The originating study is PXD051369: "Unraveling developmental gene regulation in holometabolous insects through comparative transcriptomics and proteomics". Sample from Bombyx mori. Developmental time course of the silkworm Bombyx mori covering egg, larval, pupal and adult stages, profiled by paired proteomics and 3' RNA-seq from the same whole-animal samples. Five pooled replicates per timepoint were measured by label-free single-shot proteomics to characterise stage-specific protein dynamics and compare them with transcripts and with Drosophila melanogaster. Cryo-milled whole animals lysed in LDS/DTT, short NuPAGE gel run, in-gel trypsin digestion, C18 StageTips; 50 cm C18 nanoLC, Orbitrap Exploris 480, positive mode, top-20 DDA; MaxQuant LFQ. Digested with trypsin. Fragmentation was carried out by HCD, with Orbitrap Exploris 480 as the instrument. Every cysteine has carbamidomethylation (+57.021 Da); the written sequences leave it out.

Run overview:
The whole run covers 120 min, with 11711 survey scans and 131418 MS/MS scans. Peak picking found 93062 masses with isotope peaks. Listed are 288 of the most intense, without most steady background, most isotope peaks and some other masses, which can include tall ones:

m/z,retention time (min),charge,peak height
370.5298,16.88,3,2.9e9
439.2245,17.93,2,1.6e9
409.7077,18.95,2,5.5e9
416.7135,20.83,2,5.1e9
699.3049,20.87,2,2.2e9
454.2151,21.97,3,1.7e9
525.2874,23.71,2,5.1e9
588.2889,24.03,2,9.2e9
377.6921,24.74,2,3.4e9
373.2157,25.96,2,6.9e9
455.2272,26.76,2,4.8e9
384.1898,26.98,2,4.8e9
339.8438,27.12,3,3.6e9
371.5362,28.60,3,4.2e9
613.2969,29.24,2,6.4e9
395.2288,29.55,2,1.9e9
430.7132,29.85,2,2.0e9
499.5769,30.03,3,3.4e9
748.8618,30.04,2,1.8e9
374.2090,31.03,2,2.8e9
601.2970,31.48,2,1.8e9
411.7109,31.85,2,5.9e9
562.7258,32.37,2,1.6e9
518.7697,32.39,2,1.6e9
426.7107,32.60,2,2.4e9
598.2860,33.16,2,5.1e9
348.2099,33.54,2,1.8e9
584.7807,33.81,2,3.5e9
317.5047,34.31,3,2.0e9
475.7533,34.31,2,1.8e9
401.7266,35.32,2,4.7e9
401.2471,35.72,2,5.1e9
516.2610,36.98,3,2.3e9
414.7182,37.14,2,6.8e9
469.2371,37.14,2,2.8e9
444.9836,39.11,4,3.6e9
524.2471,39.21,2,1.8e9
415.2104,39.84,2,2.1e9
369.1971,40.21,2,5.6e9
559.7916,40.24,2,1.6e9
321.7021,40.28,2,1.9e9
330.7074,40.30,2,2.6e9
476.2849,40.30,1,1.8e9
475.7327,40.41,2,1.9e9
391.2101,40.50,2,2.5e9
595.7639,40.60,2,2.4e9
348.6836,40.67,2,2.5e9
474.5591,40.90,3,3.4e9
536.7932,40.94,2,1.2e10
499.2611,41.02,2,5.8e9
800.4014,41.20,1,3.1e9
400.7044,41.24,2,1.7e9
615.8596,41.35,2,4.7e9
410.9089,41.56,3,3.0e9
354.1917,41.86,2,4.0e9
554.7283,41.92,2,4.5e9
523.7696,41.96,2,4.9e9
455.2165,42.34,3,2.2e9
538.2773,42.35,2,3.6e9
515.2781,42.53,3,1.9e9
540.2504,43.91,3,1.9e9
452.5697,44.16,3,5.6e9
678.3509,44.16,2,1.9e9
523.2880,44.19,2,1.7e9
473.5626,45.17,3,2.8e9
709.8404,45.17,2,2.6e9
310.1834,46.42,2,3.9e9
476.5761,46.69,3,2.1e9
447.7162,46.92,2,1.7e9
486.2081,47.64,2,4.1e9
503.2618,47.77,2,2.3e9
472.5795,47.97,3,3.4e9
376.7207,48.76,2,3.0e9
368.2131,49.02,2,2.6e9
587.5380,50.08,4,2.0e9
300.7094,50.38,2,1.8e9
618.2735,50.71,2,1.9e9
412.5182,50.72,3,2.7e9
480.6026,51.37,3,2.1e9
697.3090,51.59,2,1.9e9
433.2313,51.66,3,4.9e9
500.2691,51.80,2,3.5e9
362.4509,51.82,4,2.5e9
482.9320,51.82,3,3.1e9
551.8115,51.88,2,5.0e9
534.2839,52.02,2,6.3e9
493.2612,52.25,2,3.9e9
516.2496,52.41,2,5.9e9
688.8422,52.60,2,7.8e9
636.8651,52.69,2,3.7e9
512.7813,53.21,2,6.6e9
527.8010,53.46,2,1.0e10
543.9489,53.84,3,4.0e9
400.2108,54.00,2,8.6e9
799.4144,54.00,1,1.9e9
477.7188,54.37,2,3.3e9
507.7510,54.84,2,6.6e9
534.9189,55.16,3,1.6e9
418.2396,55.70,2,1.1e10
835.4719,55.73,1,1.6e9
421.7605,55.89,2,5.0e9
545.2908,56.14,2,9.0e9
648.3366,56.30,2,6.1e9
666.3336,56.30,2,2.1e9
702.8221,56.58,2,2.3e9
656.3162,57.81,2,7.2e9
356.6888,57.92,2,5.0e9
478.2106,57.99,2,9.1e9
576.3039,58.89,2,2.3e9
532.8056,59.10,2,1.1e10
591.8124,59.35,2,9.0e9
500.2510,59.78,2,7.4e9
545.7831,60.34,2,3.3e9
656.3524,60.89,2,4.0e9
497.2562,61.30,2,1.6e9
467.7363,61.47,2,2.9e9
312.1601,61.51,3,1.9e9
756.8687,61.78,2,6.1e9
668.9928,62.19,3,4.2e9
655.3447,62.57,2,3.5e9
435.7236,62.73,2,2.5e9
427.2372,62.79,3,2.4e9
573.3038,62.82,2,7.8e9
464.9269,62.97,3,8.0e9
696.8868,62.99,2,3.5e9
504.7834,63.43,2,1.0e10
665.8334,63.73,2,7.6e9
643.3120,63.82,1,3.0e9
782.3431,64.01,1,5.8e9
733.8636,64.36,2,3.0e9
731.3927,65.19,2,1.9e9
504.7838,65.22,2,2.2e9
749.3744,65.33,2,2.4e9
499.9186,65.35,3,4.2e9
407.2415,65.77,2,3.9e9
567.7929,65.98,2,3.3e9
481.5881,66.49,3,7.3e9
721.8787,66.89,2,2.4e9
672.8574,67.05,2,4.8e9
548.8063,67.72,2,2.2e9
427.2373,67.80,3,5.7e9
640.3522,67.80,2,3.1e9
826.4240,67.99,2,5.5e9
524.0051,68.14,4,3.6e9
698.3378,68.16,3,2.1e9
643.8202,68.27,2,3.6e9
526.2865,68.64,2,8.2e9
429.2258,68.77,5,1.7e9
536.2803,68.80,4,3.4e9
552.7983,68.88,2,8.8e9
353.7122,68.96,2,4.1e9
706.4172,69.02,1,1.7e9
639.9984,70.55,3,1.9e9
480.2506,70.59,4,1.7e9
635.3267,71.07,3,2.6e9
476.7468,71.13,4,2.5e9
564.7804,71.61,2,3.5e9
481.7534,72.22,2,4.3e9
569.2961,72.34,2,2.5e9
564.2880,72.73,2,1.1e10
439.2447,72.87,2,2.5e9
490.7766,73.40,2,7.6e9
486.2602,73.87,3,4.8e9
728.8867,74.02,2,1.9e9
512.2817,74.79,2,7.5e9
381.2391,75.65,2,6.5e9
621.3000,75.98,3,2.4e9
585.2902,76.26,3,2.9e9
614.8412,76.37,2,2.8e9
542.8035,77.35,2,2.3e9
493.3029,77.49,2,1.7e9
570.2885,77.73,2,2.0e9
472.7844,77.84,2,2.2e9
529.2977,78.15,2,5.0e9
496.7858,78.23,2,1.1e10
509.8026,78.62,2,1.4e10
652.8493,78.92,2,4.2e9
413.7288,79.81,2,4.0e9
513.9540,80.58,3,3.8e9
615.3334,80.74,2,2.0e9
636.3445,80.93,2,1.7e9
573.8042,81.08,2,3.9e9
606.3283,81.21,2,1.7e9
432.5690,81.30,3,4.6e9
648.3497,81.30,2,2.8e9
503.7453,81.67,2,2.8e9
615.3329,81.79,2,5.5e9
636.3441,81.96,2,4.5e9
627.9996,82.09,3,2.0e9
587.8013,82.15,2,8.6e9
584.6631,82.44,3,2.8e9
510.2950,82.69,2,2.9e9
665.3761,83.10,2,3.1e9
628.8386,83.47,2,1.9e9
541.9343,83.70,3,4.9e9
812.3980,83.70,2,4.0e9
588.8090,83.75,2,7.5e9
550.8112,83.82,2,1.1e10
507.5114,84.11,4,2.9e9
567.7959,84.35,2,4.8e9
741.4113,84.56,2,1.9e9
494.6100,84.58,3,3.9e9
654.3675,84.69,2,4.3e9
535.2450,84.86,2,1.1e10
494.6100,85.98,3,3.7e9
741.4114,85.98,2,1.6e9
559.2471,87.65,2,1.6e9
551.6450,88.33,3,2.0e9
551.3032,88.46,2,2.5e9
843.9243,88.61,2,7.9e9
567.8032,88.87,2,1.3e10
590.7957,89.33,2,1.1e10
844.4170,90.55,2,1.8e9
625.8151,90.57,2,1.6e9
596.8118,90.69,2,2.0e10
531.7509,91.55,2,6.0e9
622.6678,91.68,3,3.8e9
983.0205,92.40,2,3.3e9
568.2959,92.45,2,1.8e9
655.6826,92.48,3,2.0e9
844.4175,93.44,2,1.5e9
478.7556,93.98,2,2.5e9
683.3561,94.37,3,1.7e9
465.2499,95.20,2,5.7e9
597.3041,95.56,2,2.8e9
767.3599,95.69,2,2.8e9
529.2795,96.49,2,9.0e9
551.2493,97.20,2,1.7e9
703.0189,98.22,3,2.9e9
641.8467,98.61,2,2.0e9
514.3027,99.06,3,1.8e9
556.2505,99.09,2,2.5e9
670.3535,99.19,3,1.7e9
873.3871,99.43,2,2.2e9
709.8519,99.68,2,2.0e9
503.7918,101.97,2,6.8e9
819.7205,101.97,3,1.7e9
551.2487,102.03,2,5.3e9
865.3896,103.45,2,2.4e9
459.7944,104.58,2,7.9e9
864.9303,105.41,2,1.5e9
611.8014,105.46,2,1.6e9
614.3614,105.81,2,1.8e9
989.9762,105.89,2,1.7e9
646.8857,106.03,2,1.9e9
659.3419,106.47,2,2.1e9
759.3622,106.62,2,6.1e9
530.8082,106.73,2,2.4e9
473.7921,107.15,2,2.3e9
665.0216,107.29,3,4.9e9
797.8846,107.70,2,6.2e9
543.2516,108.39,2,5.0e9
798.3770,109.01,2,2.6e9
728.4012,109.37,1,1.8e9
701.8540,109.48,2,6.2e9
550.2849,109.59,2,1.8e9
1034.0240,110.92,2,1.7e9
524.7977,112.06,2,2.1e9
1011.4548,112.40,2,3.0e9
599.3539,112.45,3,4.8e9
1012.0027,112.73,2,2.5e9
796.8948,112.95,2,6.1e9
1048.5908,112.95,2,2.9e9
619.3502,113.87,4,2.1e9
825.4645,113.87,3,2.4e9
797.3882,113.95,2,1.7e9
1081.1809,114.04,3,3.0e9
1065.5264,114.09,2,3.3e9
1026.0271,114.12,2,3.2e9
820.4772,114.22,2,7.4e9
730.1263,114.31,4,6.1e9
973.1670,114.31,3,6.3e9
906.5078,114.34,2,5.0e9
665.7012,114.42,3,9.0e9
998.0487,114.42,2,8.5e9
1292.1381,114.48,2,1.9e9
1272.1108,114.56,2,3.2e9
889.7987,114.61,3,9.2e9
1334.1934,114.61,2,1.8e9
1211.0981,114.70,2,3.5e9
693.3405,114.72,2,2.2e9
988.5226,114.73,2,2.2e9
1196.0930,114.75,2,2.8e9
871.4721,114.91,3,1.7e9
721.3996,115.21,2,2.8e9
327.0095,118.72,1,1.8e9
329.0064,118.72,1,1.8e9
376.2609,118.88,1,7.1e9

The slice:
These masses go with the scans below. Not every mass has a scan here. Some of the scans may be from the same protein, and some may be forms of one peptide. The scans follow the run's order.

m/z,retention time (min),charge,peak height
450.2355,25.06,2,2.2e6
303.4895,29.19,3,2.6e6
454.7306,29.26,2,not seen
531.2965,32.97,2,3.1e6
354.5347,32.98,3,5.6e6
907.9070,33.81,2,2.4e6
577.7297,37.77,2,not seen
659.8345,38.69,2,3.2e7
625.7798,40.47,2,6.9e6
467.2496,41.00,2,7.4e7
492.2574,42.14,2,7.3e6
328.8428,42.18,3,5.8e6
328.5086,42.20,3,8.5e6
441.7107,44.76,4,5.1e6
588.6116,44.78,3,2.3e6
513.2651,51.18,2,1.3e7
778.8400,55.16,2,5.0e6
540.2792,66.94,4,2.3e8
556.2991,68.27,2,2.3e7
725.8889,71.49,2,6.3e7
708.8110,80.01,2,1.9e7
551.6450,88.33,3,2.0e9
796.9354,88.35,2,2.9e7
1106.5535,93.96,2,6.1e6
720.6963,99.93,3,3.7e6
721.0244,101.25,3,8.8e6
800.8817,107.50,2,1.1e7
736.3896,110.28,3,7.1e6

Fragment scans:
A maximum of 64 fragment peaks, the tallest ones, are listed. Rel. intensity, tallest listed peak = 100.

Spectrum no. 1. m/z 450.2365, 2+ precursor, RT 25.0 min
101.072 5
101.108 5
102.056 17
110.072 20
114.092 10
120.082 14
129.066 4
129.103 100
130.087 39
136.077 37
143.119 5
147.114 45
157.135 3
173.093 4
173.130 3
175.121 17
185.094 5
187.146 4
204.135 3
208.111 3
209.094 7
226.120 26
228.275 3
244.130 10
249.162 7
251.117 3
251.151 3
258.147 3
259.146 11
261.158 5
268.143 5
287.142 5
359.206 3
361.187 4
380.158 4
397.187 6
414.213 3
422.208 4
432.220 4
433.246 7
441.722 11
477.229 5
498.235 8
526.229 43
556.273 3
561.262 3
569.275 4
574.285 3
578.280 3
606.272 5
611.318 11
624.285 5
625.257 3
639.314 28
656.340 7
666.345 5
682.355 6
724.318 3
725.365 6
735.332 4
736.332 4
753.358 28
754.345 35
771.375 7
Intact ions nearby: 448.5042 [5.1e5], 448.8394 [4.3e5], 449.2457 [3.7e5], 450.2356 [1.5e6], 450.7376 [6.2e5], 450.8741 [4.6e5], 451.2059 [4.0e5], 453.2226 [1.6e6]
Fragment ions: 147.114 = y1+ +K | 261.158 = y2+ +N | 268.143 = b2+ +(pyro)-QR | 397.187 = b3+ +E | 526.229 = b4+ +E | 639.314 = b5+ +L | 753.358 = b6+ +N | 129.103 = y1-H2O+ | 130.087 = y1-NH3+ | 244.130 = y2-NH3+ | 251.117 = b2-NH3+ | 380.158 = b3-NH3+ | 736.332 = b6-NH3+ | 498.235 = a4+ | 611.318 = a5+ | 725.365 = a6+ | 441.722 = parent-NH3++ | 101.072 = Q immonium | 101.108 = K immonium | 102.056 = E immonium
Shortlist:
1. (pyro)-QREELNK | good
Source protein: Lissencephaly-1 homolog (A0A8R2QT64)

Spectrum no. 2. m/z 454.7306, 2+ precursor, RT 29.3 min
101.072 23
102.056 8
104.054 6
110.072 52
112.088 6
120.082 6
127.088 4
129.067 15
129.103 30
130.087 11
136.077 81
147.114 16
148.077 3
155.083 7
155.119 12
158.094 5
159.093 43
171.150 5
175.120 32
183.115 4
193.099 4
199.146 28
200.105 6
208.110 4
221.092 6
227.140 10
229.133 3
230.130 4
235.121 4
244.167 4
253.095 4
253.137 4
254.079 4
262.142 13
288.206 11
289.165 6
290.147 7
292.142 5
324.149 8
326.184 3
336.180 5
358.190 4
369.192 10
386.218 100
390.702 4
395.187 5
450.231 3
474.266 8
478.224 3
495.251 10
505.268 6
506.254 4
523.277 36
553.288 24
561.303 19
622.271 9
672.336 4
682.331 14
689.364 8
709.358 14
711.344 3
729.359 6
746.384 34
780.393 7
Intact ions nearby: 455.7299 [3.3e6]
Fragment ions: 175.120 = y1+ +R | 289.165 = y3+ +GG | 386.218 = y4+ +P | 523.277 = y5+ +H | 262.142 = y5++ | 709.358 = y6+ +W | 780.393 = y7+ +A | 390.702 = y7++ | 129.067 = b2+ +GA | 200.105 = b3+ +A | 158.094 = y1-NH3+ | 369.192 = y4-NH3+ | 506.254 = y5-NH3+ | 101.072 = a2+ | 127.088 = int. PG-CO | 155.083 = int. PG | 235.121 = int. HP | 292.142 = int. HPG | 324.149 = int. WH | 395.187 = int. AWH | 478.224 = int. WHPG | 110.072 = H immonium | 112.088 = R-NH3 immonium | 159.093 = W immonium
Shortlist:
1. GAAWHPGGR | firm
Source protein: Lissencephaly-1 homolog (A0A8R2QT64)

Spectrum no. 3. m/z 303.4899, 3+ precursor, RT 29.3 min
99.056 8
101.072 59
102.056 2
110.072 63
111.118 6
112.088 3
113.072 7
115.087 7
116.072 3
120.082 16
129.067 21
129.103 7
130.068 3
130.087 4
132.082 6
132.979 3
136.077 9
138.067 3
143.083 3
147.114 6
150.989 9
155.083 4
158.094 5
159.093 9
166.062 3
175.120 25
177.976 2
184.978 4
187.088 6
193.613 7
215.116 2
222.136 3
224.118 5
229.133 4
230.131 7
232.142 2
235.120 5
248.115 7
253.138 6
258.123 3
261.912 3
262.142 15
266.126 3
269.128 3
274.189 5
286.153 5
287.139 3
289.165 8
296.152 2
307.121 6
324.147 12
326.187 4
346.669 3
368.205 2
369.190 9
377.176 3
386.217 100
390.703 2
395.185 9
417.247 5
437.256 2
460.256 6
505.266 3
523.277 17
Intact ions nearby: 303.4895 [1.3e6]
The same neutral mass as scan 2, at another charge and at about the same time. Shared peaks include scan 2's b2+, y1+, y3+, y4+, y5+, y5++ and y7++.
Fragment ions: 175.120 = y1+ +R | 232.142 = y2+ +G | 289.165 = y3+ +G | 386.217 = y4+ +P | 193.613 = y4++ | 523.277 = y5+ +H | 262.142 = y5++ | 390.703 = y7++ +AW | 129.067 = b2+ +GA | 158.094 = y1-NH3+ | 215.116 = y2-NH3+ | 368.205 = y4-H2O+ | 369.190 = y4-NH3+ | 346.669 = y6-NH3++ | 101.072 = a2+ | 115.087 = int. AA-CO | 143.083 = int. AA | 155.083 = int. PG | 230.131 = int. AW-CO | 235.120 = int. HP | 258.123 = int. AW | 296.152 = int. WH-CO | 324.147 = int. WH | 395.185 = int. AWH | 110.072 = H immonium | 112.088 = R-NH3 immonium | 159.093 = W immonium
Shortlist:
1. GAAWHPGGR | firm
Source protein: Lissencephaly-1 homolog (A0A8R2QT64)

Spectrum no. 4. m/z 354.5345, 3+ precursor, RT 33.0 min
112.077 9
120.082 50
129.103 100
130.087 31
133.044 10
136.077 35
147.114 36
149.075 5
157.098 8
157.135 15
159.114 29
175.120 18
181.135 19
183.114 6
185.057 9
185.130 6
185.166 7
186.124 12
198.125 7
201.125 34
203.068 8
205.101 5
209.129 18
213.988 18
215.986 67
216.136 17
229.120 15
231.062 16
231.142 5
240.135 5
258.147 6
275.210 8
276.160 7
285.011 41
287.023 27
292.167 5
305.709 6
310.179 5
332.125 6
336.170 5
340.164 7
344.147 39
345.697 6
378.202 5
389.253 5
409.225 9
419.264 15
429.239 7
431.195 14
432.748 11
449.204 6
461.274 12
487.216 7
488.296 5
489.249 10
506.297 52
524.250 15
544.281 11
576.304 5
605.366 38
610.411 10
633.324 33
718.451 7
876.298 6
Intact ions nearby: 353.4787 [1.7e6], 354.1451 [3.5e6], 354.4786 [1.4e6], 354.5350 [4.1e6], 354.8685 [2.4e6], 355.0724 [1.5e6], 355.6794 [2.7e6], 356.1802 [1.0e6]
Fragment ions: 147.114 = y1+ +K | 275.210 = y2+ +K | 419.264 = y4+ +GS | 506.297 = y5+ +S | 605.366 = y6+ +V | 718.451 = y7+ +I | 229.120 = b2+ +ID | 344.147 = b3+ +D | 129.103 = y1-H2O+ | 130.087 = y1-NH3+ | 201.125 = a2+
Shortlist:
1. IDDIVSGSKK | firm
Source protein: T-complex protein 1 subunit gamma (101744569, A0A8R1WM51)

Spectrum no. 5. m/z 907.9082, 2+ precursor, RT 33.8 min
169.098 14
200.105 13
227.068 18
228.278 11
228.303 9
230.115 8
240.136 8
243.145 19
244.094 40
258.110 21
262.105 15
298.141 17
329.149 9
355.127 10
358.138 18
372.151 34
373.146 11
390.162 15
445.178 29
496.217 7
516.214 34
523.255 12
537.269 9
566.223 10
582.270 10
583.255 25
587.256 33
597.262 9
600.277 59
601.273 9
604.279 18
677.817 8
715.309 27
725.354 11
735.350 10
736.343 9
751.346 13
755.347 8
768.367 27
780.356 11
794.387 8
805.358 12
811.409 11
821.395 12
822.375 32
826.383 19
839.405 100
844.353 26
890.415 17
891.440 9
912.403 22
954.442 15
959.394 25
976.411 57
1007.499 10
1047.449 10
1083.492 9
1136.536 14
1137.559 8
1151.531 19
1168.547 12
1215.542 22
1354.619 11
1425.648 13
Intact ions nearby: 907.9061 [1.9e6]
Fragment ions: 262.105 = y2+ +EN | 390.162 = y3+ +Q | 976.411 = y9+ | 1047.449 = y10+ +A | 1215.542 = y12+ +PA | 243.145 = b2+ +NK | 600.277 = b5+ +NNE | 768.367 = b7+ +PA | 839.405 = b8+ +A | 1007.499 = b10+ +PA | 1136.536 = b11+ +E | 1354.619 = b13+ +M(ox)A | 677.817 = b13++ | 1425.648 = b14+ +A | 244.094 = y2-H2O+ | 372.151 = y3-H2O+ | 959.394 = y9-NH3+ | 1151.531 = y12-CH4SO+ | 582.270 = b5-H2O+ | 583.255 = b5-NH3+ | 751.346 = b7-NH3+ | 821.395 = b8-H2O+ | 822.375 = b8-NH3+ | 811.409 = a8+ | 169.098 = int. PA | 200.105 = int. AQ | 230.115 = int. QE-CO | 240.136 = int. PAA | 258.110 = int. QE | 298.141 = int. EPA | 329.149 = int. AQE | 358.138 = int. NNE | 445.178 = int. PAEM(ox) | 516.214 = int. PAEM(ox)A | 537.269 = int. PAAPAE | 587.256 = int. PAEM(ox)AA
Shortlist:
1. NKNNEPAAPAEM(ox)AAQEN | firm
Source protein: T-complex protein 1 subunit gamma (101744569, A0A8R1WM51)

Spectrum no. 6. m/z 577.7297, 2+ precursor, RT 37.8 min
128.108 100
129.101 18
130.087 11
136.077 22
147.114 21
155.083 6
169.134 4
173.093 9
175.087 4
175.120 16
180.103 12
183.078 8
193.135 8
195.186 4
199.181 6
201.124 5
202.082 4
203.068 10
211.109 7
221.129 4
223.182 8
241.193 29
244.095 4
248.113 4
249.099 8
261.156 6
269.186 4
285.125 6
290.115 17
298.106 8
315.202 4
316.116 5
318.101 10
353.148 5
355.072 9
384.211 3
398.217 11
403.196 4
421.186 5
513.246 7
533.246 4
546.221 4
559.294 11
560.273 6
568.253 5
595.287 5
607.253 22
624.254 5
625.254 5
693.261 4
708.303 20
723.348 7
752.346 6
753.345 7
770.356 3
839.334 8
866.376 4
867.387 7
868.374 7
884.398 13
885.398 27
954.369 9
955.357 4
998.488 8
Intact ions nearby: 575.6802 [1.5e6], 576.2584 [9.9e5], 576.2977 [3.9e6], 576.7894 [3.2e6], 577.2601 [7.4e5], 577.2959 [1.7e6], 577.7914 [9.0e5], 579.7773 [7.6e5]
Fragment ions: 175.120 = y1+ +R | 421.186 = y3+ +MD | 607.253 = y5+ +GE | 708.303 = y6+ +T | 839.334 = y7+ +M | 954.369 = y8+ +D | 316.116 = b3+ +EAD | 183.078 = b2-H2O+ | 298.106 = b3-H2O+ | 173.093 = a2+
Shortlist:
1. EADMTGEMDR | firm
Source protein: Lissencephaly-1 homolog (A0A8R2QT64)

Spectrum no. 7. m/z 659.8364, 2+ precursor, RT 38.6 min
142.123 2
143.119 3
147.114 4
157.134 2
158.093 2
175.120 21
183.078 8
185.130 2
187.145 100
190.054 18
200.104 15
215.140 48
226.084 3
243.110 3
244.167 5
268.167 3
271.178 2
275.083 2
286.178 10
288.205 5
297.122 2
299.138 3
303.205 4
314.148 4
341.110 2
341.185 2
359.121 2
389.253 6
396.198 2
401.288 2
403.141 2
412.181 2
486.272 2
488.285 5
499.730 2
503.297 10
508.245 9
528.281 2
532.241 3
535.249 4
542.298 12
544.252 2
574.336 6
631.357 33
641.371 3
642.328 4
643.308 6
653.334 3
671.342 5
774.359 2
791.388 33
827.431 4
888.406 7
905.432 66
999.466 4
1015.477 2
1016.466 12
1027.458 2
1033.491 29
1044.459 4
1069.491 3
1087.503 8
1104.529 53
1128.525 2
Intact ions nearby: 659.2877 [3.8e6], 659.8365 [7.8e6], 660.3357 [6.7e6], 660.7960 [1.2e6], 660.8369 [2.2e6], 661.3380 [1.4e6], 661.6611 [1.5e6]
Fragment ions: 175.120 = y1+ +R | 288.205 = y2+ +I | 389.253 = y3+ +T | 503.297 = y4+ +N | 574.336 = y5+ +A | 631.357 = y6+ +G | 791.388 = y7+ +C | 396.198 = y7++ | 905.432 = y8+ +N | 1033.491 = y9+ +Q | 1104.529 = y10+ +A | 215.140 = b2+ +TL | 286.178 = b3+ +A | 528.281 = b5+ +QN | 158.093 = y1-NH3+ | 271.178 = y2-NH3+ | 486.272 = y4-NH3+ | 774.359 = y7-NH3+ | 888.406 = y8-NH3+ | 1015.477 = y9-H2O+ | 1016.466 = y9-NH3+ | 508.245 = y9-H2O++ | 1087.503 = y10-NH3+ | 544.252 = y10-NH3++ | 268.167 = b3-H2O+ | 187.145 = a2+ | 157.134 = int. LA-CO | 185.130 = int. LA | 200.104 = int. AQ | 243.110 = int. QN | 275.083 = int. NC | 314.148 = int. AQN | 403.141 = int. QNC
Shortlist:
1. TLAQNCGANTIR | firm
Source protein: T-complex protein 1 subunit gamma (101744569, A0A8R1WM51)

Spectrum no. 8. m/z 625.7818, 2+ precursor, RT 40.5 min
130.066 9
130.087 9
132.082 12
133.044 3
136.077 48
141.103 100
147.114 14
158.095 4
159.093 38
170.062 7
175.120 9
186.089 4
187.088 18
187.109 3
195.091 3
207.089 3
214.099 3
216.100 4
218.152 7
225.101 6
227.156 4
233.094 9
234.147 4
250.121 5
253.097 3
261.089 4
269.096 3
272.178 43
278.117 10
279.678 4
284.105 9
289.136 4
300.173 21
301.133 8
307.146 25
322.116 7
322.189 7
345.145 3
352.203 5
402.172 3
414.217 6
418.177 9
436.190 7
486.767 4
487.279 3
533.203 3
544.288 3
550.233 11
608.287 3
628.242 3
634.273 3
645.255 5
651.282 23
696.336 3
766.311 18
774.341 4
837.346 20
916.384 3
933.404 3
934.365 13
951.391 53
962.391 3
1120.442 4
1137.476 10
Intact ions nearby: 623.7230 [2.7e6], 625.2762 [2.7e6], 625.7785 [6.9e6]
Fragment ions: 147.114 = y1+ +K | 307.146 = y2+ +C | 436.190 = y3+ +E | 550.233 = y4+ +N | 651.282 = y5+ +T | 766.311 = y6+ +D | 837.346 = y7+ +A | 951.391 = y8+ +N | 1137.476 = y9+ +W | 300.173 = b2+ +IW | 414.217 = b3+ +N | 130.087 = y1-NH3+ | 289.136 = y2-H2O+ | 418.177 = y3-H2O+ | 533.203 = y4-NH3+ | 934.365 = y8-NH3+ | 1120.442 = y9-NH3+ | 272.178 = a2+ | 158.095 = int. NA-CO | 186.089 = int. NA | 216.100 = int. TN | 301.133 = int. WN | 345.145 = int. TNE | 133.044 = C(cam) immonium | 159.093 = W immonium
Shortlist:
1. IWNADTNECK | firm
Source protein: Lissencephaly-1 homolog (A0A8R2QT64)

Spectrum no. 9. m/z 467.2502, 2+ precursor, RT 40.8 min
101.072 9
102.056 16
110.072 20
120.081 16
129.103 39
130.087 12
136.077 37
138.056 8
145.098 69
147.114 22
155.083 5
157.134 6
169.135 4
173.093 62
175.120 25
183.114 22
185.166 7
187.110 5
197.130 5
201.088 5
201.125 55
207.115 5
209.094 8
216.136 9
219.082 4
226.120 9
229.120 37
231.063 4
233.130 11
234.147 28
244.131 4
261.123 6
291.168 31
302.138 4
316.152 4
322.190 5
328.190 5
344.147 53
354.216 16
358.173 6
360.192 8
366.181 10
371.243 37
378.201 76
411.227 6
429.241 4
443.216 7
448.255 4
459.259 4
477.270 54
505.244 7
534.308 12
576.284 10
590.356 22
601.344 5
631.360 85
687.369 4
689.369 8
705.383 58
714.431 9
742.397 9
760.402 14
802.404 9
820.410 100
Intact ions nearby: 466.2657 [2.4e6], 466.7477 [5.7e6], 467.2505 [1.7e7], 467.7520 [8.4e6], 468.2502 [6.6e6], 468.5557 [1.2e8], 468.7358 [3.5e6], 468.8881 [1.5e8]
Against scan 4, the neutral mass is about 128.10 Da lighter. Shared peaks include scan 4's b2+, b3+ and y1+. Shifted by that mass: that scan's y4+ to 291.168 (y3+ here), y5+ to 378.201 (y4+ here), y6+ to 477.270 (y5+ here), y7+ to 590.356 (y6+ here).
Fragment ions: 147.114 = y1+ +K | 234.147 = y2+ +S | 291.168 = y3+ +G | 378.201 = y4+ +S | 477.270 = y5+ +V | 590.356 = y6+ +I | 705.383 = y7+ +D | 820.410 = y8+ +D | 229.120 = b2+ +ID | 344.147 = b3+ +D | 129.103 = y1-H2O+ | 130.087 = y1-NH3+ | 216.136 = y2-H2O+ | 360.192 = y4-H2O+ | 459.259 = y5-H2O+ | 687.369 = y7-H2O+ | 802.404 = y8-H2O+ | 201.125 = a2+ | 316.152 = a3+ | 187.110 = int. VS | 226.120 = int. VSG-H2O | 231.063 = int. DD | 244.131 = int. VSG | 328.190 = int. DIV | 443.216 = int. DDIV
Shortlist:
1. IDDIVSGSK | firm
Source protein: T-complex protein 1 subunit gamma (101744569, A0A8R1WM51)

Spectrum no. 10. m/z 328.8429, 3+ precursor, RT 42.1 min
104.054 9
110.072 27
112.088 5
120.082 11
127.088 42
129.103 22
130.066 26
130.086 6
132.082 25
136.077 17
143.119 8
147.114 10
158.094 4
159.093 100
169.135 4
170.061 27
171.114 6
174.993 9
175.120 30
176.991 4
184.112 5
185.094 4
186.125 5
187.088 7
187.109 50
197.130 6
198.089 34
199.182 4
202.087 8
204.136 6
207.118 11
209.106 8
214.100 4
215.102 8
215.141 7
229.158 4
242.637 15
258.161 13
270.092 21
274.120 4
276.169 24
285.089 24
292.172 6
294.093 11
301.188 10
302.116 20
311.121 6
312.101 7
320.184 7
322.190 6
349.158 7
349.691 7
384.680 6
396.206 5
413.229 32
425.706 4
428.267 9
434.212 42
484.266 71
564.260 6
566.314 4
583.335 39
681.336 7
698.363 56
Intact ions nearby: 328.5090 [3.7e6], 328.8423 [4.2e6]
Fragment ions: 175.120 = y1+ +R | 276.169 = y2+ +T | 413.229 = y3+ +H | 207.118 = y3++ | 484.266 = y4+ +A | 242.637 = y4++ | 583.335 = y5+ +V | 292.172 = y5++ | 698.363 = y6+ +D | 158.094 = y1-NH3+ | 396.206 = y3-NH3+ | 566.314 = y5-NH3+ | 681.336 = y6-NH3+ | 434.212 = y7-NH3++ | 258.161 = a2+ | 143.119 = int. VA-CO | 171.114 = int. VA | 209.106 = int. AH | 274.120 = int. WD-CO | 302.116 = int. WD | 110.072 = H immonium | 112.088 = R-NH3 immonium | 159.093 = W immonium
Shortlist:
1. VWDVAHTR via the M+1 peak | firm
Source protein: Lissencephaly-1 homolog (A0A8R2QT64)

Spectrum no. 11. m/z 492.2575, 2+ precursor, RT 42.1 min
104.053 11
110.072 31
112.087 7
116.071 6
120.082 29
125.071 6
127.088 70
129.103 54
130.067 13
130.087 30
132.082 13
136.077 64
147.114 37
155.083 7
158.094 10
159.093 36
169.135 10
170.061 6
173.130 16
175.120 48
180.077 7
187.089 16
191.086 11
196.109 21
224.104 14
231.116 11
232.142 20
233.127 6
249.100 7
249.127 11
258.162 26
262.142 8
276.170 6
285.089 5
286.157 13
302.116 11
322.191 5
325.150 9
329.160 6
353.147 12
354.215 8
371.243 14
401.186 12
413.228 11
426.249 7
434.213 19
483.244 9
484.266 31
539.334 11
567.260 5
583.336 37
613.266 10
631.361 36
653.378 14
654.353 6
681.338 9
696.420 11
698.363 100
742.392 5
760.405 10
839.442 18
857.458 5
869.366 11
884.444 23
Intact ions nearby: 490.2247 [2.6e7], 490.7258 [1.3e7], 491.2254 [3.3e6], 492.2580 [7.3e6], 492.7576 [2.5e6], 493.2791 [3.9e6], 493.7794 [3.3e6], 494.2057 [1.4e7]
Fragment ions: 175.120 = y1+ +R | 276.170 = y2+ +T | 413.228 = y3+ +H | 484.266 = y4+ +A | 583.336 = y5+ +V | 698.363 = y6+ +D | 884.444 = y7+ +W | 286.157 = b2+ +VW | 401.186 = b3+ +D | 158.094 = y1-NH3+ | 681.338 = y6-NH3+ | 434.213 = y7-NH3++ | 258.162 = a2+ | 110.072 = H immonium | 112.087 = R-NH3 immonium | 159.093 = W immonium
Shortlist:
1. VWDVAHTR | firm
Source protein: Lissencephaly-1 homolog (A0A8R2QT64)

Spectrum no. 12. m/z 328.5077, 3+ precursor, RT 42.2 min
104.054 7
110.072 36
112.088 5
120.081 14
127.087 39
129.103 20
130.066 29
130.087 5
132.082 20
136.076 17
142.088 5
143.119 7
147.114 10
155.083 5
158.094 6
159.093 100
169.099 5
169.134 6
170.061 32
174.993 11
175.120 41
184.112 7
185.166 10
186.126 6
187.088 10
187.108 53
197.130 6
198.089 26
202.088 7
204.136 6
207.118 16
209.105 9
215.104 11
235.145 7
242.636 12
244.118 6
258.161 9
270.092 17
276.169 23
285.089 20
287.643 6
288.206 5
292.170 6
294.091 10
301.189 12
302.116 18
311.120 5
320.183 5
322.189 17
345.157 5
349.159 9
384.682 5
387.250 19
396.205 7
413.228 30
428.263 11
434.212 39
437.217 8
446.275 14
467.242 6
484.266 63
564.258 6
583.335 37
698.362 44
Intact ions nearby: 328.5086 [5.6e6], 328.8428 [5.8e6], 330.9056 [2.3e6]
The same neutral mass as scan 11, at another charge and at about the same time. Recurring here: scan 11's y1+, y2+, y3+, y4+, y5+ and y6+.
Fragment ions: 175.120 = y1+ +R | 276.169 = y2+ +T | 413.228 = y3+ +H | 207.118 = y3++ | 484.266 = y4+ +A | 242.636 = y4++ | 583.335 = y5+ +V | 292.170 = y5++ | 698.362 = y6+ +D | 158.094 = y1-NH3+ | 396.205 = y3-NH3+ | 467.242 = y4-NH3+ | 434.212 = y7-NH3++ | 258.161 = a2+ | 187.108 = int. DV-CO | 209.105 = int. AH | 215.104 = int. DV | 302.116 = int. WD | 110.072 = H immonium | 112.088 = R-NH3 immonium | 159.093 = W immonium
Shortlist:
1. VWDVAHTR | firm
Source protein: Lissencephaly-1 homolog (A0A8R2QT64)

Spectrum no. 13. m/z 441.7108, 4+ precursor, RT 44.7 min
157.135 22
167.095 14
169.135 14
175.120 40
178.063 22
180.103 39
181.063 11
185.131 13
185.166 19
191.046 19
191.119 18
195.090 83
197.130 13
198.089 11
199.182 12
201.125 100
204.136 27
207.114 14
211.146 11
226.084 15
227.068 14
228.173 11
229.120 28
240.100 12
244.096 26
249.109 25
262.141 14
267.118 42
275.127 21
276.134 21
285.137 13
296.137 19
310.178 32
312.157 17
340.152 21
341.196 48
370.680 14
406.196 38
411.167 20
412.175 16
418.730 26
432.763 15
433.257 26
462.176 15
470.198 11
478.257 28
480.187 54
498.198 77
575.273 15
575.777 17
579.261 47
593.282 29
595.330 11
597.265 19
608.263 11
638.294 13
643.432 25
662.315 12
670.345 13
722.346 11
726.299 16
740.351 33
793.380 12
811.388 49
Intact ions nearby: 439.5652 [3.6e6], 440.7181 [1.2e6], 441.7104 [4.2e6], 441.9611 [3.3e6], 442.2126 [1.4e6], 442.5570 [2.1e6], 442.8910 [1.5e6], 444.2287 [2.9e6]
Fragment ions: 204.136 = y2+ +GK | 341.196 = y3+ +H | 478.257 = y4+ +H | 593.282 = y5+ +D | 740.351 = y6+ +F | 370.680 = y6++ | 811.388 = y7+ +A | 406.196 = y7++ | 195.090 = b2+ +GH | 296.137 = b3+ +T | 411.167 = b4+ +D | 498.198 = b5+ +S | 597.265 = b6+ +V | 575.273 = y5-H2O+ | 722.346 = y6-H2O+ | 793.380 = y7-H2O+ | 575.777 = y10-NH3++ | 480.187 = b5-H2O+ | 579.261 = b6-H2O+ | 167.095 = a2+ | 157.135 = int. IA-CO | 185.131 = int. IA | 201.125 = int. DI-CO | 229.120 = int. DI | 244.096 = int. QD | 275.127 = int. HH
Shortlist:
1. GHTDSVQDIAFDHHGK | firm
Source protein: Lissencephaly-1 homolog (A0A8R2QT64)

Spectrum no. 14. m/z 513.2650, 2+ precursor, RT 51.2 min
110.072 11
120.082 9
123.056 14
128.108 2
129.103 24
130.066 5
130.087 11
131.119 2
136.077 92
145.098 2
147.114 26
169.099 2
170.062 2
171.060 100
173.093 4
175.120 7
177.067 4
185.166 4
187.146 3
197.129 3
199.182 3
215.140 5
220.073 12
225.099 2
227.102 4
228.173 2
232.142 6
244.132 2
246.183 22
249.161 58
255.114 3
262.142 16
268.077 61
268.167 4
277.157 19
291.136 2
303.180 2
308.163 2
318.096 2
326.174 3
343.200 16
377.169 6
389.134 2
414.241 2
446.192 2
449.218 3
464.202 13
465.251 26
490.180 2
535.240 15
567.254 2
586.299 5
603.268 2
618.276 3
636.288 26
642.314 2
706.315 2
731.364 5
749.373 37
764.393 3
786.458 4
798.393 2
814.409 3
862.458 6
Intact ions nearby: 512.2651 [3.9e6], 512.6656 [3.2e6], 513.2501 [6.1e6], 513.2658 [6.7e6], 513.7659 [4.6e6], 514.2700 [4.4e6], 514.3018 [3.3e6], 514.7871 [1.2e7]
Fragment ions: 147.114 = y1+ +K | 262.142 = y2+ +D | 377.169 = y3+ +D | 464.202 = y4+ +S | 535.240 = y5+ +A | 636.288 = y6+ +T | 749.373 = y7+ +L | 862.458 = y8+ +L | 277.157 = b2+ +YL | 764.393 = b7+ | 129.103 = y1-H2O+ | 130.087 = y1-NH3+ | 244.132 = y2-H2O+ | 446.192 = y4-H2O+ | 618.276 = y6-H2O+ | 731.364 = y7-H2O+ | 249.161 = a2+ | 145.098 = int. TA-CO | 173.093 = int. TA | 187.146 = int. LT-CO | 197.129 = int. LT-H2O | 215.140 = int. LT | 318.096 = int. SDD | 389.134 = int. ASDD | 136.077 = Y immonium
Shortlist:
1. YLLTASDDK | firm
Source protein: Lissencephaly-1 homolog (A0A8R2QT64)

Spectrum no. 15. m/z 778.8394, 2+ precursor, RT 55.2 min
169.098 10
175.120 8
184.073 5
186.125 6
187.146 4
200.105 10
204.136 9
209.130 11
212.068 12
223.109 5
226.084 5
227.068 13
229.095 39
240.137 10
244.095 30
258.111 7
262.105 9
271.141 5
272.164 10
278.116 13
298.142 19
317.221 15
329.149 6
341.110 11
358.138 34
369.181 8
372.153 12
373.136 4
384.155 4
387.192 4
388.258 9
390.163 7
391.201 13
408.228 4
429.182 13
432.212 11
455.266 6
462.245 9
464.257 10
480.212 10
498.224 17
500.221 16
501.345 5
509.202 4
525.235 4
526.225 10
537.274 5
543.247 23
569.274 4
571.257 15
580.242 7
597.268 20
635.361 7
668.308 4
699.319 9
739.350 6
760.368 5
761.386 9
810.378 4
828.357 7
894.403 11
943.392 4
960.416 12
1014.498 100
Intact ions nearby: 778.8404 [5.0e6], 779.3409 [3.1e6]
Fragment ions: 262.105 = y2+ +EN | 390.163 = y3+ +Q | 960.416 = y9+ | 229.095 = b2+ +NN | 358.138 = b3+ +E | 526.225 = b5+ +PA | 597.268 = b6+ +A | 894.403 = b9+ +PAE | 244.095 = y2-H2O+ | 372.153 = y3-H2O+ | 373.136 = y3-NH3+ | 943.392 = y9-NH3+ | 212.068 = b2-NH3+ | 341.110 = b3-NH3+ | 509.202 = b5-NH3+ | 580.242 = b6-NH3+ | 569.274 = a6+ | 240.137 = int. PAA | 271.141 = int. AAQ | 298.142 = int. EPA | 329.149 = int. AQE | 369.181 = int. EPAA | 408.228 = int. PAAPA | 429.182 = int. PAEM | 500.221 = int. PAEMA | 537.274 = int. PAAPAE | 571.257 = int. PAEMAA
Shortlist:
1. NNEPAAPAEMAAQEN | firm
Source protein: T-complex protein 1 subunit gamma (101744569, A0A8R1WM51)

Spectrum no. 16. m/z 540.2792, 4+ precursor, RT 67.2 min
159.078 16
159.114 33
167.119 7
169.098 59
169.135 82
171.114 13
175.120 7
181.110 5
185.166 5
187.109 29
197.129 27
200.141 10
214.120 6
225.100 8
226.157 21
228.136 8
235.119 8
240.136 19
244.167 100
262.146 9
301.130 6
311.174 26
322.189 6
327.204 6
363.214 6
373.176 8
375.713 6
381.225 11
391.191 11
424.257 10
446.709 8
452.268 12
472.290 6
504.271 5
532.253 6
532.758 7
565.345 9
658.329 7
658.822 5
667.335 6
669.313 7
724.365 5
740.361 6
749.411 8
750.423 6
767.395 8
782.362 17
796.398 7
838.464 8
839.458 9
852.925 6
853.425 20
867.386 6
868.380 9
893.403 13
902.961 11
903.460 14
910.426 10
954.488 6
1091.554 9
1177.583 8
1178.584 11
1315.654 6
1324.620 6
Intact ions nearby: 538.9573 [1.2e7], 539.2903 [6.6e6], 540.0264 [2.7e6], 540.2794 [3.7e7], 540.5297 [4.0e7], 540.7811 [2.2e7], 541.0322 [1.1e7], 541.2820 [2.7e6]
Fragment ions: none
Shortlist: no reliable match

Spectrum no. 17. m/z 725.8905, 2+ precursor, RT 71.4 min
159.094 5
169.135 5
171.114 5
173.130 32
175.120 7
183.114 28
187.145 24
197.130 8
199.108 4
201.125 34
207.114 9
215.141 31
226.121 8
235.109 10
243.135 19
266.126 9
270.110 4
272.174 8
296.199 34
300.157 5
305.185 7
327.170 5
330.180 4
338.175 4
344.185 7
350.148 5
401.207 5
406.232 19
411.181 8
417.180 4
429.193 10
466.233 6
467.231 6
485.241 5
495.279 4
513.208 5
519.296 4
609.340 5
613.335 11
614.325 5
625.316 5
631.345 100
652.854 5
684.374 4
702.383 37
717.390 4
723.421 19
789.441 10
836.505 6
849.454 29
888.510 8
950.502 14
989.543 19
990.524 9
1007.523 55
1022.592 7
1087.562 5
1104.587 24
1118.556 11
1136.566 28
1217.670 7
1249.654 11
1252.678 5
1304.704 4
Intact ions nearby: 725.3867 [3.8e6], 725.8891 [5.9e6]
Fragment ions: 305.185 = y3+ +GTK | 406.232 = y4+ +T | 631.345 = y6+ +PQ | 702.383 = y7+ +A | 849.454 = y8+ +F | 950.502 = y9+ +T | 1007.523 = y10+ +G | 1136.566 = y11+ +E | 1249.654 = y12+ +L | 201.125 = b2+ +VT | 613.335 = y6-H2O+ | 614.325 = y6-NH3+ | 684.374 = y7-H2O+ | 1118.556 = y11-H2O+ | 183.114 = b2-H2O+ | 296.199 = b3-H2O+ | 173.130 = a2+ | 187.145 = int. TL-CO | 197.130 = int. TL-H2O | 215.141 = int. TL | 226.121 = int. PQ | 243.135 = int. LE | 300.157 = int. LEG | 327.170 = int. PQT | 344.185 = int. TLE | 401.207 = int. TLEG | 485.241 = int. PQTGT
Shortlist:
1. VTLEGTFAPQTGTK via the M+1 peak | good
Source protein: Voltage-dependent anion-selective channel protein 3 (101739703, A0A8R2APP9)

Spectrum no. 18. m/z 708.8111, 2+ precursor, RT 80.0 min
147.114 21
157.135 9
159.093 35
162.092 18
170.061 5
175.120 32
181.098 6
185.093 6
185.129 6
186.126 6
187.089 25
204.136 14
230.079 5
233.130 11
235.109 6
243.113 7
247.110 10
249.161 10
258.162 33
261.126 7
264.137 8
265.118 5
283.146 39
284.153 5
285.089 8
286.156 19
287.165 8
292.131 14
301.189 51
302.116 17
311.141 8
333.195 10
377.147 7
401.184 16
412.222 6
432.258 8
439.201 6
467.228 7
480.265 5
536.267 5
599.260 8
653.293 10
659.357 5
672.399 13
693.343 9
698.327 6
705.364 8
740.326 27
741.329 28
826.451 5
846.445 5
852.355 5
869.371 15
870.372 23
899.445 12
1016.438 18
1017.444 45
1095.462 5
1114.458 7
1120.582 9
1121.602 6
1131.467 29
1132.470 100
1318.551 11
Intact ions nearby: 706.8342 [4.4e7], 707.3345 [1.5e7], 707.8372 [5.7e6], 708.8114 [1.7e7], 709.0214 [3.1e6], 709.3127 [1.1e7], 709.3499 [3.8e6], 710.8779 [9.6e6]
Fragment ions: 175.120 = y1+ +R | 467.228 = y3+ +YE | 653.293 = y5+ +GE | 740.326 = y6+ +S | 869.371 = y7+ +E | 1016.438 = y8+ +F | 1131.467 = y9+ +D | 286.156 = b2+ +VW | 401.184 = b3+ +D | 258.162 = a2+ | 159.093 = W immonium
Shortlist:
1. VWDFESGEYER | firm
Source protein: Lissencephaly-1 homolog (A0A8R2QT64)

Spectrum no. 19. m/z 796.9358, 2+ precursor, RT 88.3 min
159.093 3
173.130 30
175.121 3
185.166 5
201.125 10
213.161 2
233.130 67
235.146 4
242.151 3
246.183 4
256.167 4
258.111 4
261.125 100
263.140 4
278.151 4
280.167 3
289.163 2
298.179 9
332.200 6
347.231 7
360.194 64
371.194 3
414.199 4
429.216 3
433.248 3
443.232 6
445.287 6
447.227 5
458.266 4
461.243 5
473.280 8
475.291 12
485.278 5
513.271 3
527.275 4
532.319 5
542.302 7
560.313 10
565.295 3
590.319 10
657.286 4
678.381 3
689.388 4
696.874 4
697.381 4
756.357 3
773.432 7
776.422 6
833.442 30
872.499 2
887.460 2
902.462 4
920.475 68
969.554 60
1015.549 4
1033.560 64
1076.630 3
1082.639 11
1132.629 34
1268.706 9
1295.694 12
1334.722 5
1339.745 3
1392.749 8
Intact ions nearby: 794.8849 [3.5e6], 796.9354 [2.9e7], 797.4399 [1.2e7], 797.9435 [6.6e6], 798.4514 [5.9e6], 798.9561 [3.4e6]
Fragment ions: 246.183 = y2+ +VK | 347.231 = y3+ +T | 475.291 = y4+ +Q | 590.319 = y5+ +D | 689.388 = y6+ +V | 776.422 = y7+ +S | 833.442 = y8+ +G | 920.475 = y9+ +S | 1033.560 = y10+ +I | 1132.629 = y11+ +V | 1295.694 = y12+ +Y | 1392.749 = y13+ +P | 696.874 = y13++ | 201.125 = b2+ +SL | 298.179 = b3+ +P | 461.243 = b4+ +Y | 560.313 = b5+ +V | 458.266 = y4-NH3+ | 902.462 = y9-H2O+ | 1015.549 = y10-H2O+ | 280.167 = b3-H2O+ | 443.232 = b4-H2O+ | 542.302 = b5-H2O+ | 173.130 = a2+ | 433.248 = a4+ | 532.319 = a5+ | 185.166 = int. VI-CO | 213.161 = int. VI | 233.130 = int. PY-CO | 235.146 = int. YV-CO | 261.125 = int. PY | 263.140 = int. YV | 360.194 = int. PYV | 473.280 = int. LPYV | 697.381 = y13++ iso1
Shortlist:
1. SLPYVISGSVDQTVK | firm
Source protein: Lissencephaly-1 homolog (A0A8R2QT64)

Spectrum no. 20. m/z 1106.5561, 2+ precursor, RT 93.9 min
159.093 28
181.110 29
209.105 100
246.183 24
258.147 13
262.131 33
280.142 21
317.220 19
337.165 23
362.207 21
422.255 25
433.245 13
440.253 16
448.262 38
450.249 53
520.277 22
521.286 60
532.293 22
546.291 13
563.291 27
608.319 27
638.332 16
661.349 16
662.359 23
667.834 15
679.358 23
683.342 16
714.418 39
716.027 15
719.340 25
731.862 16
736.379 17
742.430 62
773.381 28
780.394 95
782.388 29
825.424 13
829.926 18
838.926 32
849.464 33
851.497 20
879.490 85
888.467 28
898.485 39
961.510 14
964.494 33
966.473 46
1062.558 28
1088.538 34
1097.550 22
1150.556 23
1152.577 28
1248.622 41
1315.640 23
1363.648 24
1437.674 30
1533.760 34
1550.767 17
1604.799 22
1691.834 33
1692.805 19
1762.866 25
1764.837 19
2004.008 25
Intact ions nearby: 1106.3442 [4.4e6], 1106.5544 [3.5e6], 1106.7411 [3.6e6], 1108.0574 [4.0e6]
Fragment ions: 246.183 = y2+ +VK | 317.220 = y3+ +A | 448.262 = y4+ +M | 563.291 = y5+ +D | 662.359 = y6+ +V | 961.510 = y9+ +GEI | 1062.558 = y10+ +T | 1248.622 = y12+ +GE | 1363.648 = y13+ +D | 1533.760 = y15+ +GI | 1604.799 = y16+ +A | 1691.834 = y17+ +S | 1762.866 = y18+ +A | 2004.008 = y21+ +AGL | 209.105 = b2+ +HA | 280.142 = b3+ +A | 337.165 = b4+ +G | 450.249 = b5+ +L | 521.286 = b6+ +A | 608.319 = b7+ +S | 679.358 = b8+ +A | 736.379 = b9+ +G | 849.464 = b10+ +I | 964.494 = b11+ +D | 1150.556 = b13+ +GE | 1437.674 = b16+ +TGE | 719.340 = b16++ | 1550.767 = b17+ +I | 825.424 = b18++ +V | 262.131 = b3-H2O+ | 661.349 = b8-H2O+ | 181.110 = a2+ | 422.255 = a5+ | 1097.550 = parent-H2O++
Shortlist:
1. HAAGLASAGIDGETGEIVDMAVK | firm
Source protein: T-complex protein 1 subunit gamma (101744569, A0A8R1WM51)

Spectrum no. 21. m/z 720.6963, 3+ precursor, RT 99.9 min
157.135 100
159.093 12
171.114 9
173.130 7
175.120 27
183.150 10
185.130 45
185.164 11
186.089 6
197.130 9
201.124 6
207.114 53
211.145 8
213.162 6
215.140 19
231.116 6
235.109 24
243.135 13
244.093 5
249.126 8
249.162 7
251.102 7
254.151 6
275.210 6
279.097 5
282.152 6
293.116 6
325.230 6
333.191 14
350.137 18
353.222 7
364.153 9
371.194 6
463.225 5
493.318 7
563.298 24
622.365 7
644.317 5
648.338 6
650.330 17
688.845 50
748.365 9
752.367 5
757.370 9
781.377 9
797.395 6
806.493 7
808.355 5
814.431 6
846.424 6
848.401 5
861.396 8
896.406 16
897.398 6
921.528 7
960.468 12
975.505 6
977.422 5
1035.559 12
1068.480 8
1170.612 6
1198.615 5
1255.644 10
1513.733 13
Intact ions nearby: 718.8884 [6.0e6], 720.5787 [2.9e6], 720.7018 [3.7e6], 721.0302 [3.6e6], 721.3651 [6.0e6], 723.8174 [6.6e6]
Fragment ions: 275.210 = y2+ +KK | 493.318 = y4+ +AF | 622.365 = y5+ +E | 806.493 = y7+ +AL | 921.528 = y8+ +D | 1035.559 = y9+ +N | 1198.615 = y10+ +Y | 1255.644 = y11+ +G | 1513.733 = y14+ +GSN | 757.370 = y14++ | 185.130 = b2+ +AI | 371.194 = b4+ +AD | 748.365 = y14-H2O++ | 157.135 = a2+ | 350.137 = int. ADY | 463.225 = int. IADY
Shortlist:
1. AIADYLGSNGYNDALEAFKK | good
Source protein: Lissencephaly-1 homolog (A0A8R2QT64)

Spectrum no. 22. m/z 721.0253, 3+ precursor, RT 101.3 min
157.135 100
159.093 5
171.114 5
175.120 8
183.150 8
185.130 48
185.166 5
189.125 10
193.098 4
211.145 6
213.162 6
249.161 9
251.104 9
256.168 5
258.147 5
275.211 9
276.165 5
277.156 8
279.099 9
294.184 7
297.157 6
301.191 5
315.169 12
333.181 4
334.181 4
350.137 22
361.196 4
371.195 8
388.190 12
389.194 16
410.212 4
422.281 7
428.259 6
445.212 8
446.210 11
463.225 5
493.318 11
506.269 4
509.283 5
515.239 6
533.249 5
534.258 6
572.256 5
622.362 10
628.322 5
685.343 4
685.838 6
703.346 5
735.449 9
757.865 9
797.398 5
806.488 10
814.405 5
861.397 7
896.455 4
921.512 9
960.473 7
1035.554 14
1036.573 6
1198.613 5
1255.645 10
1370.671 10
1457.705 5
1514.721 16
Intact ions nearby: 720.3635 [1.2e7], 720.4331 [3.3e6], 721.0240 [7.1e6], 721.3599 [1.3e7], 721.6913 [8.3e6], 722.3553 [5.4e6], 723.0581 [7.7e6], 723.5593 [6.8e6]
Compared with scan 21, the neutral mass is about 0.99 Da heavier. Recurring here: scan 21's y2+, y4+, y5+, y7+, y8+, y9+, y10+ and y11+. Moved by the same mass, divided by the ion's charge: that scan's y14+ to 1514.721, y14++ to 757.865.
Fragment ions: 275.211 = y2+ +KK | 422.281 = y3+ +F | 493.318 = y4+ +A | 622.362 = y5+ +E | 735.449 = y6+ +L | 806.488 = y7+ +A | 921.512 = y8+ +D | 1035.554 = y9+ +N | 1198.613 = y10+ +Y | 1255.645 = y11+ +G | 628.322 = y11++ | 1370.671 = y12+ +N(deam) | 685.838 = y12++ | 1457.705 = y13+ +S | 1514.721 = y14+ +G | 757.865 = y14++ | 814.405 = y15++ +L | 185.130 = b2+ +AI | 256.168 = b3+ +A | 371.195 = b4+ +D | 534.258 = b5+ +Y | 509.283 = y9-H2O++ | 157.135 = a2+ | 171.114 = int. LG | 249.161 = int. YL-CO | 251.104 = int. DY-CO | 258.147 = int. LGS | 277.156 = int. YL | 279.099 = int. DY | 334.181 = int. YLG | 350.137 = int. ADY | 463.225 = int. IADY
Shortlist:
1. AIADYLGSN(deam)GYNDALEAFKK | firm
Source protein: Lissencephaly-1 homolog (A0A8R2QT64)

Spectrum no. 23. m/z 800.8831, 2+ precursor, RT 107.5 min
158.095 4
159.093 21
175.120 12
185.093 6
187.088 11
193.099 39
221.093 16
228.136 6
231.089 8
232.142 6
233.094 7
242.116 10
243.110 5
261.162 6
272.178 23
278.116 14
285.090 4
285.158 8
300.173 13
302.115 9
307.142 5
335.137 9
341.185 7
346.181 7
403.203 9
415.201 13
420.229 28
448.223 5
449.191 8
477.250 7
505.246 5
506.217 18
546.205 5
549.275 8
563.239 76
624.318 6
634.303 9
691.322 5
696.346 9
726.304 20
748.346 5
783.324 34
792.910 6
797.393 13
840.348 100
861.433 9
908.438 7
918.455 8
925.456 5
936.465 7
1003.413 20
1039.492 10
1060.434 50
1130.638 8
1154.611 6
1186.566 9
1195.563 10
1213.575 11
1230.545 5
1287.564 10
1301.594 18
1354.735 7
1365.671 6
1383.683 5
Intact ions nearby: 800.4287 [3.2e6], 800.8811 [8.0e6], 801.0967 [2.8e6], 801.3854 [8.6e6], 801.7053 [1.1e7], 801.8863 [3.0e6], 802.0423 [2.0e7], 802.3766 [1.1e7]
Fragment ions: 420.229 = y3+ +CIK | 549.275 = y4+ +E | 696.346 = y5+ +F | 797.393 = y6+ +T | 925.456 = y7+ +Q | 1039.492 = y8+ +N | 1186.566 = y9+ +F | 1301.594 = y10+ +D | 300.173 = b2+ +LW | 415.201 = b3+ +D | 403.203 = y3-NH3+ | 272.178 = a2+ | 159.093 = W immonium
Shortlist:
1. LWDFNQTFECIK | firm
Source protein: Lissencephaly-1 homolog (A0A8R2QT64)

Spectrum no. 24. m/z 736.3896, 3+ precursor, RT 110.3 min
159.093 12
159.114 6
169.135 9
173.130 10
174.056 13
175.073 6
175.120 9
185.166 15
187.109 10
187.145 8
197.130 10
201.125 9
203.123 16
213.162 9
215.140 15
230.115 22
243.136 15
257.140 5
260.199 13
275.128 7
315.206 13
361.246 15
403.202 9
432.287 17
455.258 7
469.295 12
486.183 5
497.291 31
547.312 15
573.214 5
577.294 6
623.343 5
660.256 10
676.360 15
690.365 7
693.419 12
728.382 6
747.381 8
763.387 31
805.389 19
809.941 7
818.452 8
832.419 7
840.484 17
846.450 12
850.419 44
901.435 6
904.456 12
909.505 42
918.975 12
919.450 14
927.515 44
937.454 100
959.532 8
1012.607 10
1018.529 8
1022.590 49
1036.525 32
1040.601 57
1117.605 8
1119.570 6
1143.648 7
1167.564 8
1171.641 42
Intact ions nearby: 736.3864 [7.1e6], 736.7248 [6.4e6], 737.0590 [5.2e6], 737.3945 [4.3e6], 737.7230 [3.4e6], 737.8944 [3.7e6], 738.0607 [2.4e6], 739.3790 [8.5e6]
Fragment ions: 260.199 = y2+ +IK | 361.246 = y3+ +T | 432.287 = y4+ +A | 547.312 = y5+ +D | 676.360 = y6+ +E | 763.387 = y7+ +S | 850.419 = y8+ +S | 937.454 = y9+ +S | 1036.525 = y10+ +V | 1167.564 = y11+ +M | 213.162 = b2+ +VI | 497.291 = b4+ +FH | 693.419 = b6+ +PV | 840.484 = b7+ +F | 927.515 = b8+ +S | 1040.601 = b9+ +L | 1171.641 = b10+ +M | 832.419 = y8-H2O+ | 919.450 = y9-H2O+ | 909.505 = b8-H2O+ | 455.258 = b8-H2O++ | 1022.590 = b9-H2O+ | 185.166 = a2+ | 469.295 = a4+ | 1012.607 = a9+ | 1143.648 = a10+ | 159.114 = int. VS-CO | 169.135 = int. PV-CO | 173.130 = int. SL-CO | 175.073 = int. SS | 187.109 = int. VS | 187.145 = int. TI-CO | 197.130 = int. PV | 201.125 = int. SL | 215.140 = int. TI
Shortlist:
1. VIFHPVFSLMVSSSEDATIK | firm
Source protein: Lissencephaly-1 homolog (A0A8R2QT64)

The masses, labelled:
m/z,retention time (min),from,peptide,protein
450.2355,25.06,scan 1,(pyro)-QREELNK,Lissencephaly-1 homolog (A0A8R2QT64)
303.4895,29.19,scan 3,GAAWHPGGR,Lissencephaly-1 homolog (A0A8R2QT64)
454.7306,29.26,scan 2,GAAWHPGGR,Lissencephaly-1 homolog (A0A8R2QT64)
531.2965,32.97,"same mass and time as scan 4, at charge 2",IDDIVSGSKK,T-complex protein 1 subunit gamma (A0A8R1WM51)
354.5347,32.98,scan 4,IDDIVSGSKK,T-complex protein 1 subunit gamma (A0A8R1WM51)
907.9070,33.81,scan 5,NKNNEPAAPAEM(ox)AAQEN,T-complex protein 1 subunit gamma (A0A8R1WM51)
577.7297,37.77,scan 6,EADMTGEMDR,Lissencephaly-1 homolog (A0A8R2QT64)
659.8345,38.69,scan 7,TLAQNCGANTIR,T-complex protein 1 subunit gamma (A0A8R1WM51)
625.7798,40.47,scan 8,IWNADTNECK,Lissencephaly-1 homolog (A0A8R2QT64)
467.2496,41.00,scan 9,IDDIVSGSK,T-complex protein 1 subunit gamma (A0A8R1WM51)
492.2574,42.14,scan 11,VWDVAHTR,Lissencephaly-1 homolog (A0A8R2QT64)
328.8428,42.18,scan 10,VWDVAHTR via the M+1 peak,Lissencephaly-1 homolog (A0A8R2QT64)
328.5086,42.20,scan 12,VWDVAHTR,Lissencephaly-1 homolog (A0A8R2QT64)
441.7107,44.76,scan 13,GHTDSVQDIAFDHHGK,Lissencephaly-1 homolog (A0A8R2QT64)
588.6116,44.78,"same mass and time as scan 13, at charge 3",GHTDSVQDIAFDHHGK,Lissencephaly-1 homolog (A0A8R2QT64)
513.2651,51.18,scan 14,YLLTASDDK,Lissencephaly-1 homolog (A0A8R2QT64)
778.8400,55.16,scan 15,NNEPAAPAEMAAQEN,T-complex protein 1 subunit gamma (A0A8R1WM51)
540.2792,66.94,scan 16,no label,-
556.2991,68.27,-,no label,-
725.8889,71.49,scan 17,VTLEGTFAPQTGTK via the M+1 peak,Voltage-dependent anion-selective channel protein 3 (A0A8R2APP9)
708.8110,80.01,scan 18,VWDFESGEYER,Lissencephaly-1 homolog (A0A8R2QT64)
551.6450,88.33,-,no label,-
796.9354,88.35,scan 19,SLPYVISGSVDQTVK,Lissencephaly-1 homolog (A0A8R2QT64)
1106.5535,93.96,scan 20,HAAGLASAGIDGETGEIVDMAVK,T-complex protein 1 subunit gamma (A0A8R1WM51)
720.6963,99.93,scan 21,AIADYLGSNGYNDALEAFKK,Lissencephaly-1 homolog (A0A8R2QT64)
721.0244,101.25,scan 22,AIADYLGSN(deam)GYNDALEAFKK,Lissencephaly-1 homolog (A0A8R2QT64)
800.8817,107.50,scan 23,LWDFNQTFECIK,Lissencephaly-1 homolog (A0A8R2QT64)
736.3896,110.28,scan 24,VIFHPVFSLMVSSSEDATIK,Lissencephaly-1 homolog (A0A8R2QT64)

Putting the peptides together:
- Scans 1, 2, 3, 6, 8, 10, 11, 12, 13, 14, 18, 19, 21, 22, 23 and 24: 12 peptides of Lissencephaly-1 homolog (A0A8R2QT64). These scans cover residues 9-45, 114-144, 148-163, 176-187, 261-270, 344-361, 365-372 and 392-406 of its 411 residues.
- Scans 4, 5, 7, 9, 15 and 20: 6 peptides of T-complex protein 1 subunit gamma (101744569, A0A8R1WM51). These scans cover residues 446-457, 466-488 and 514-540 of its 540 residues.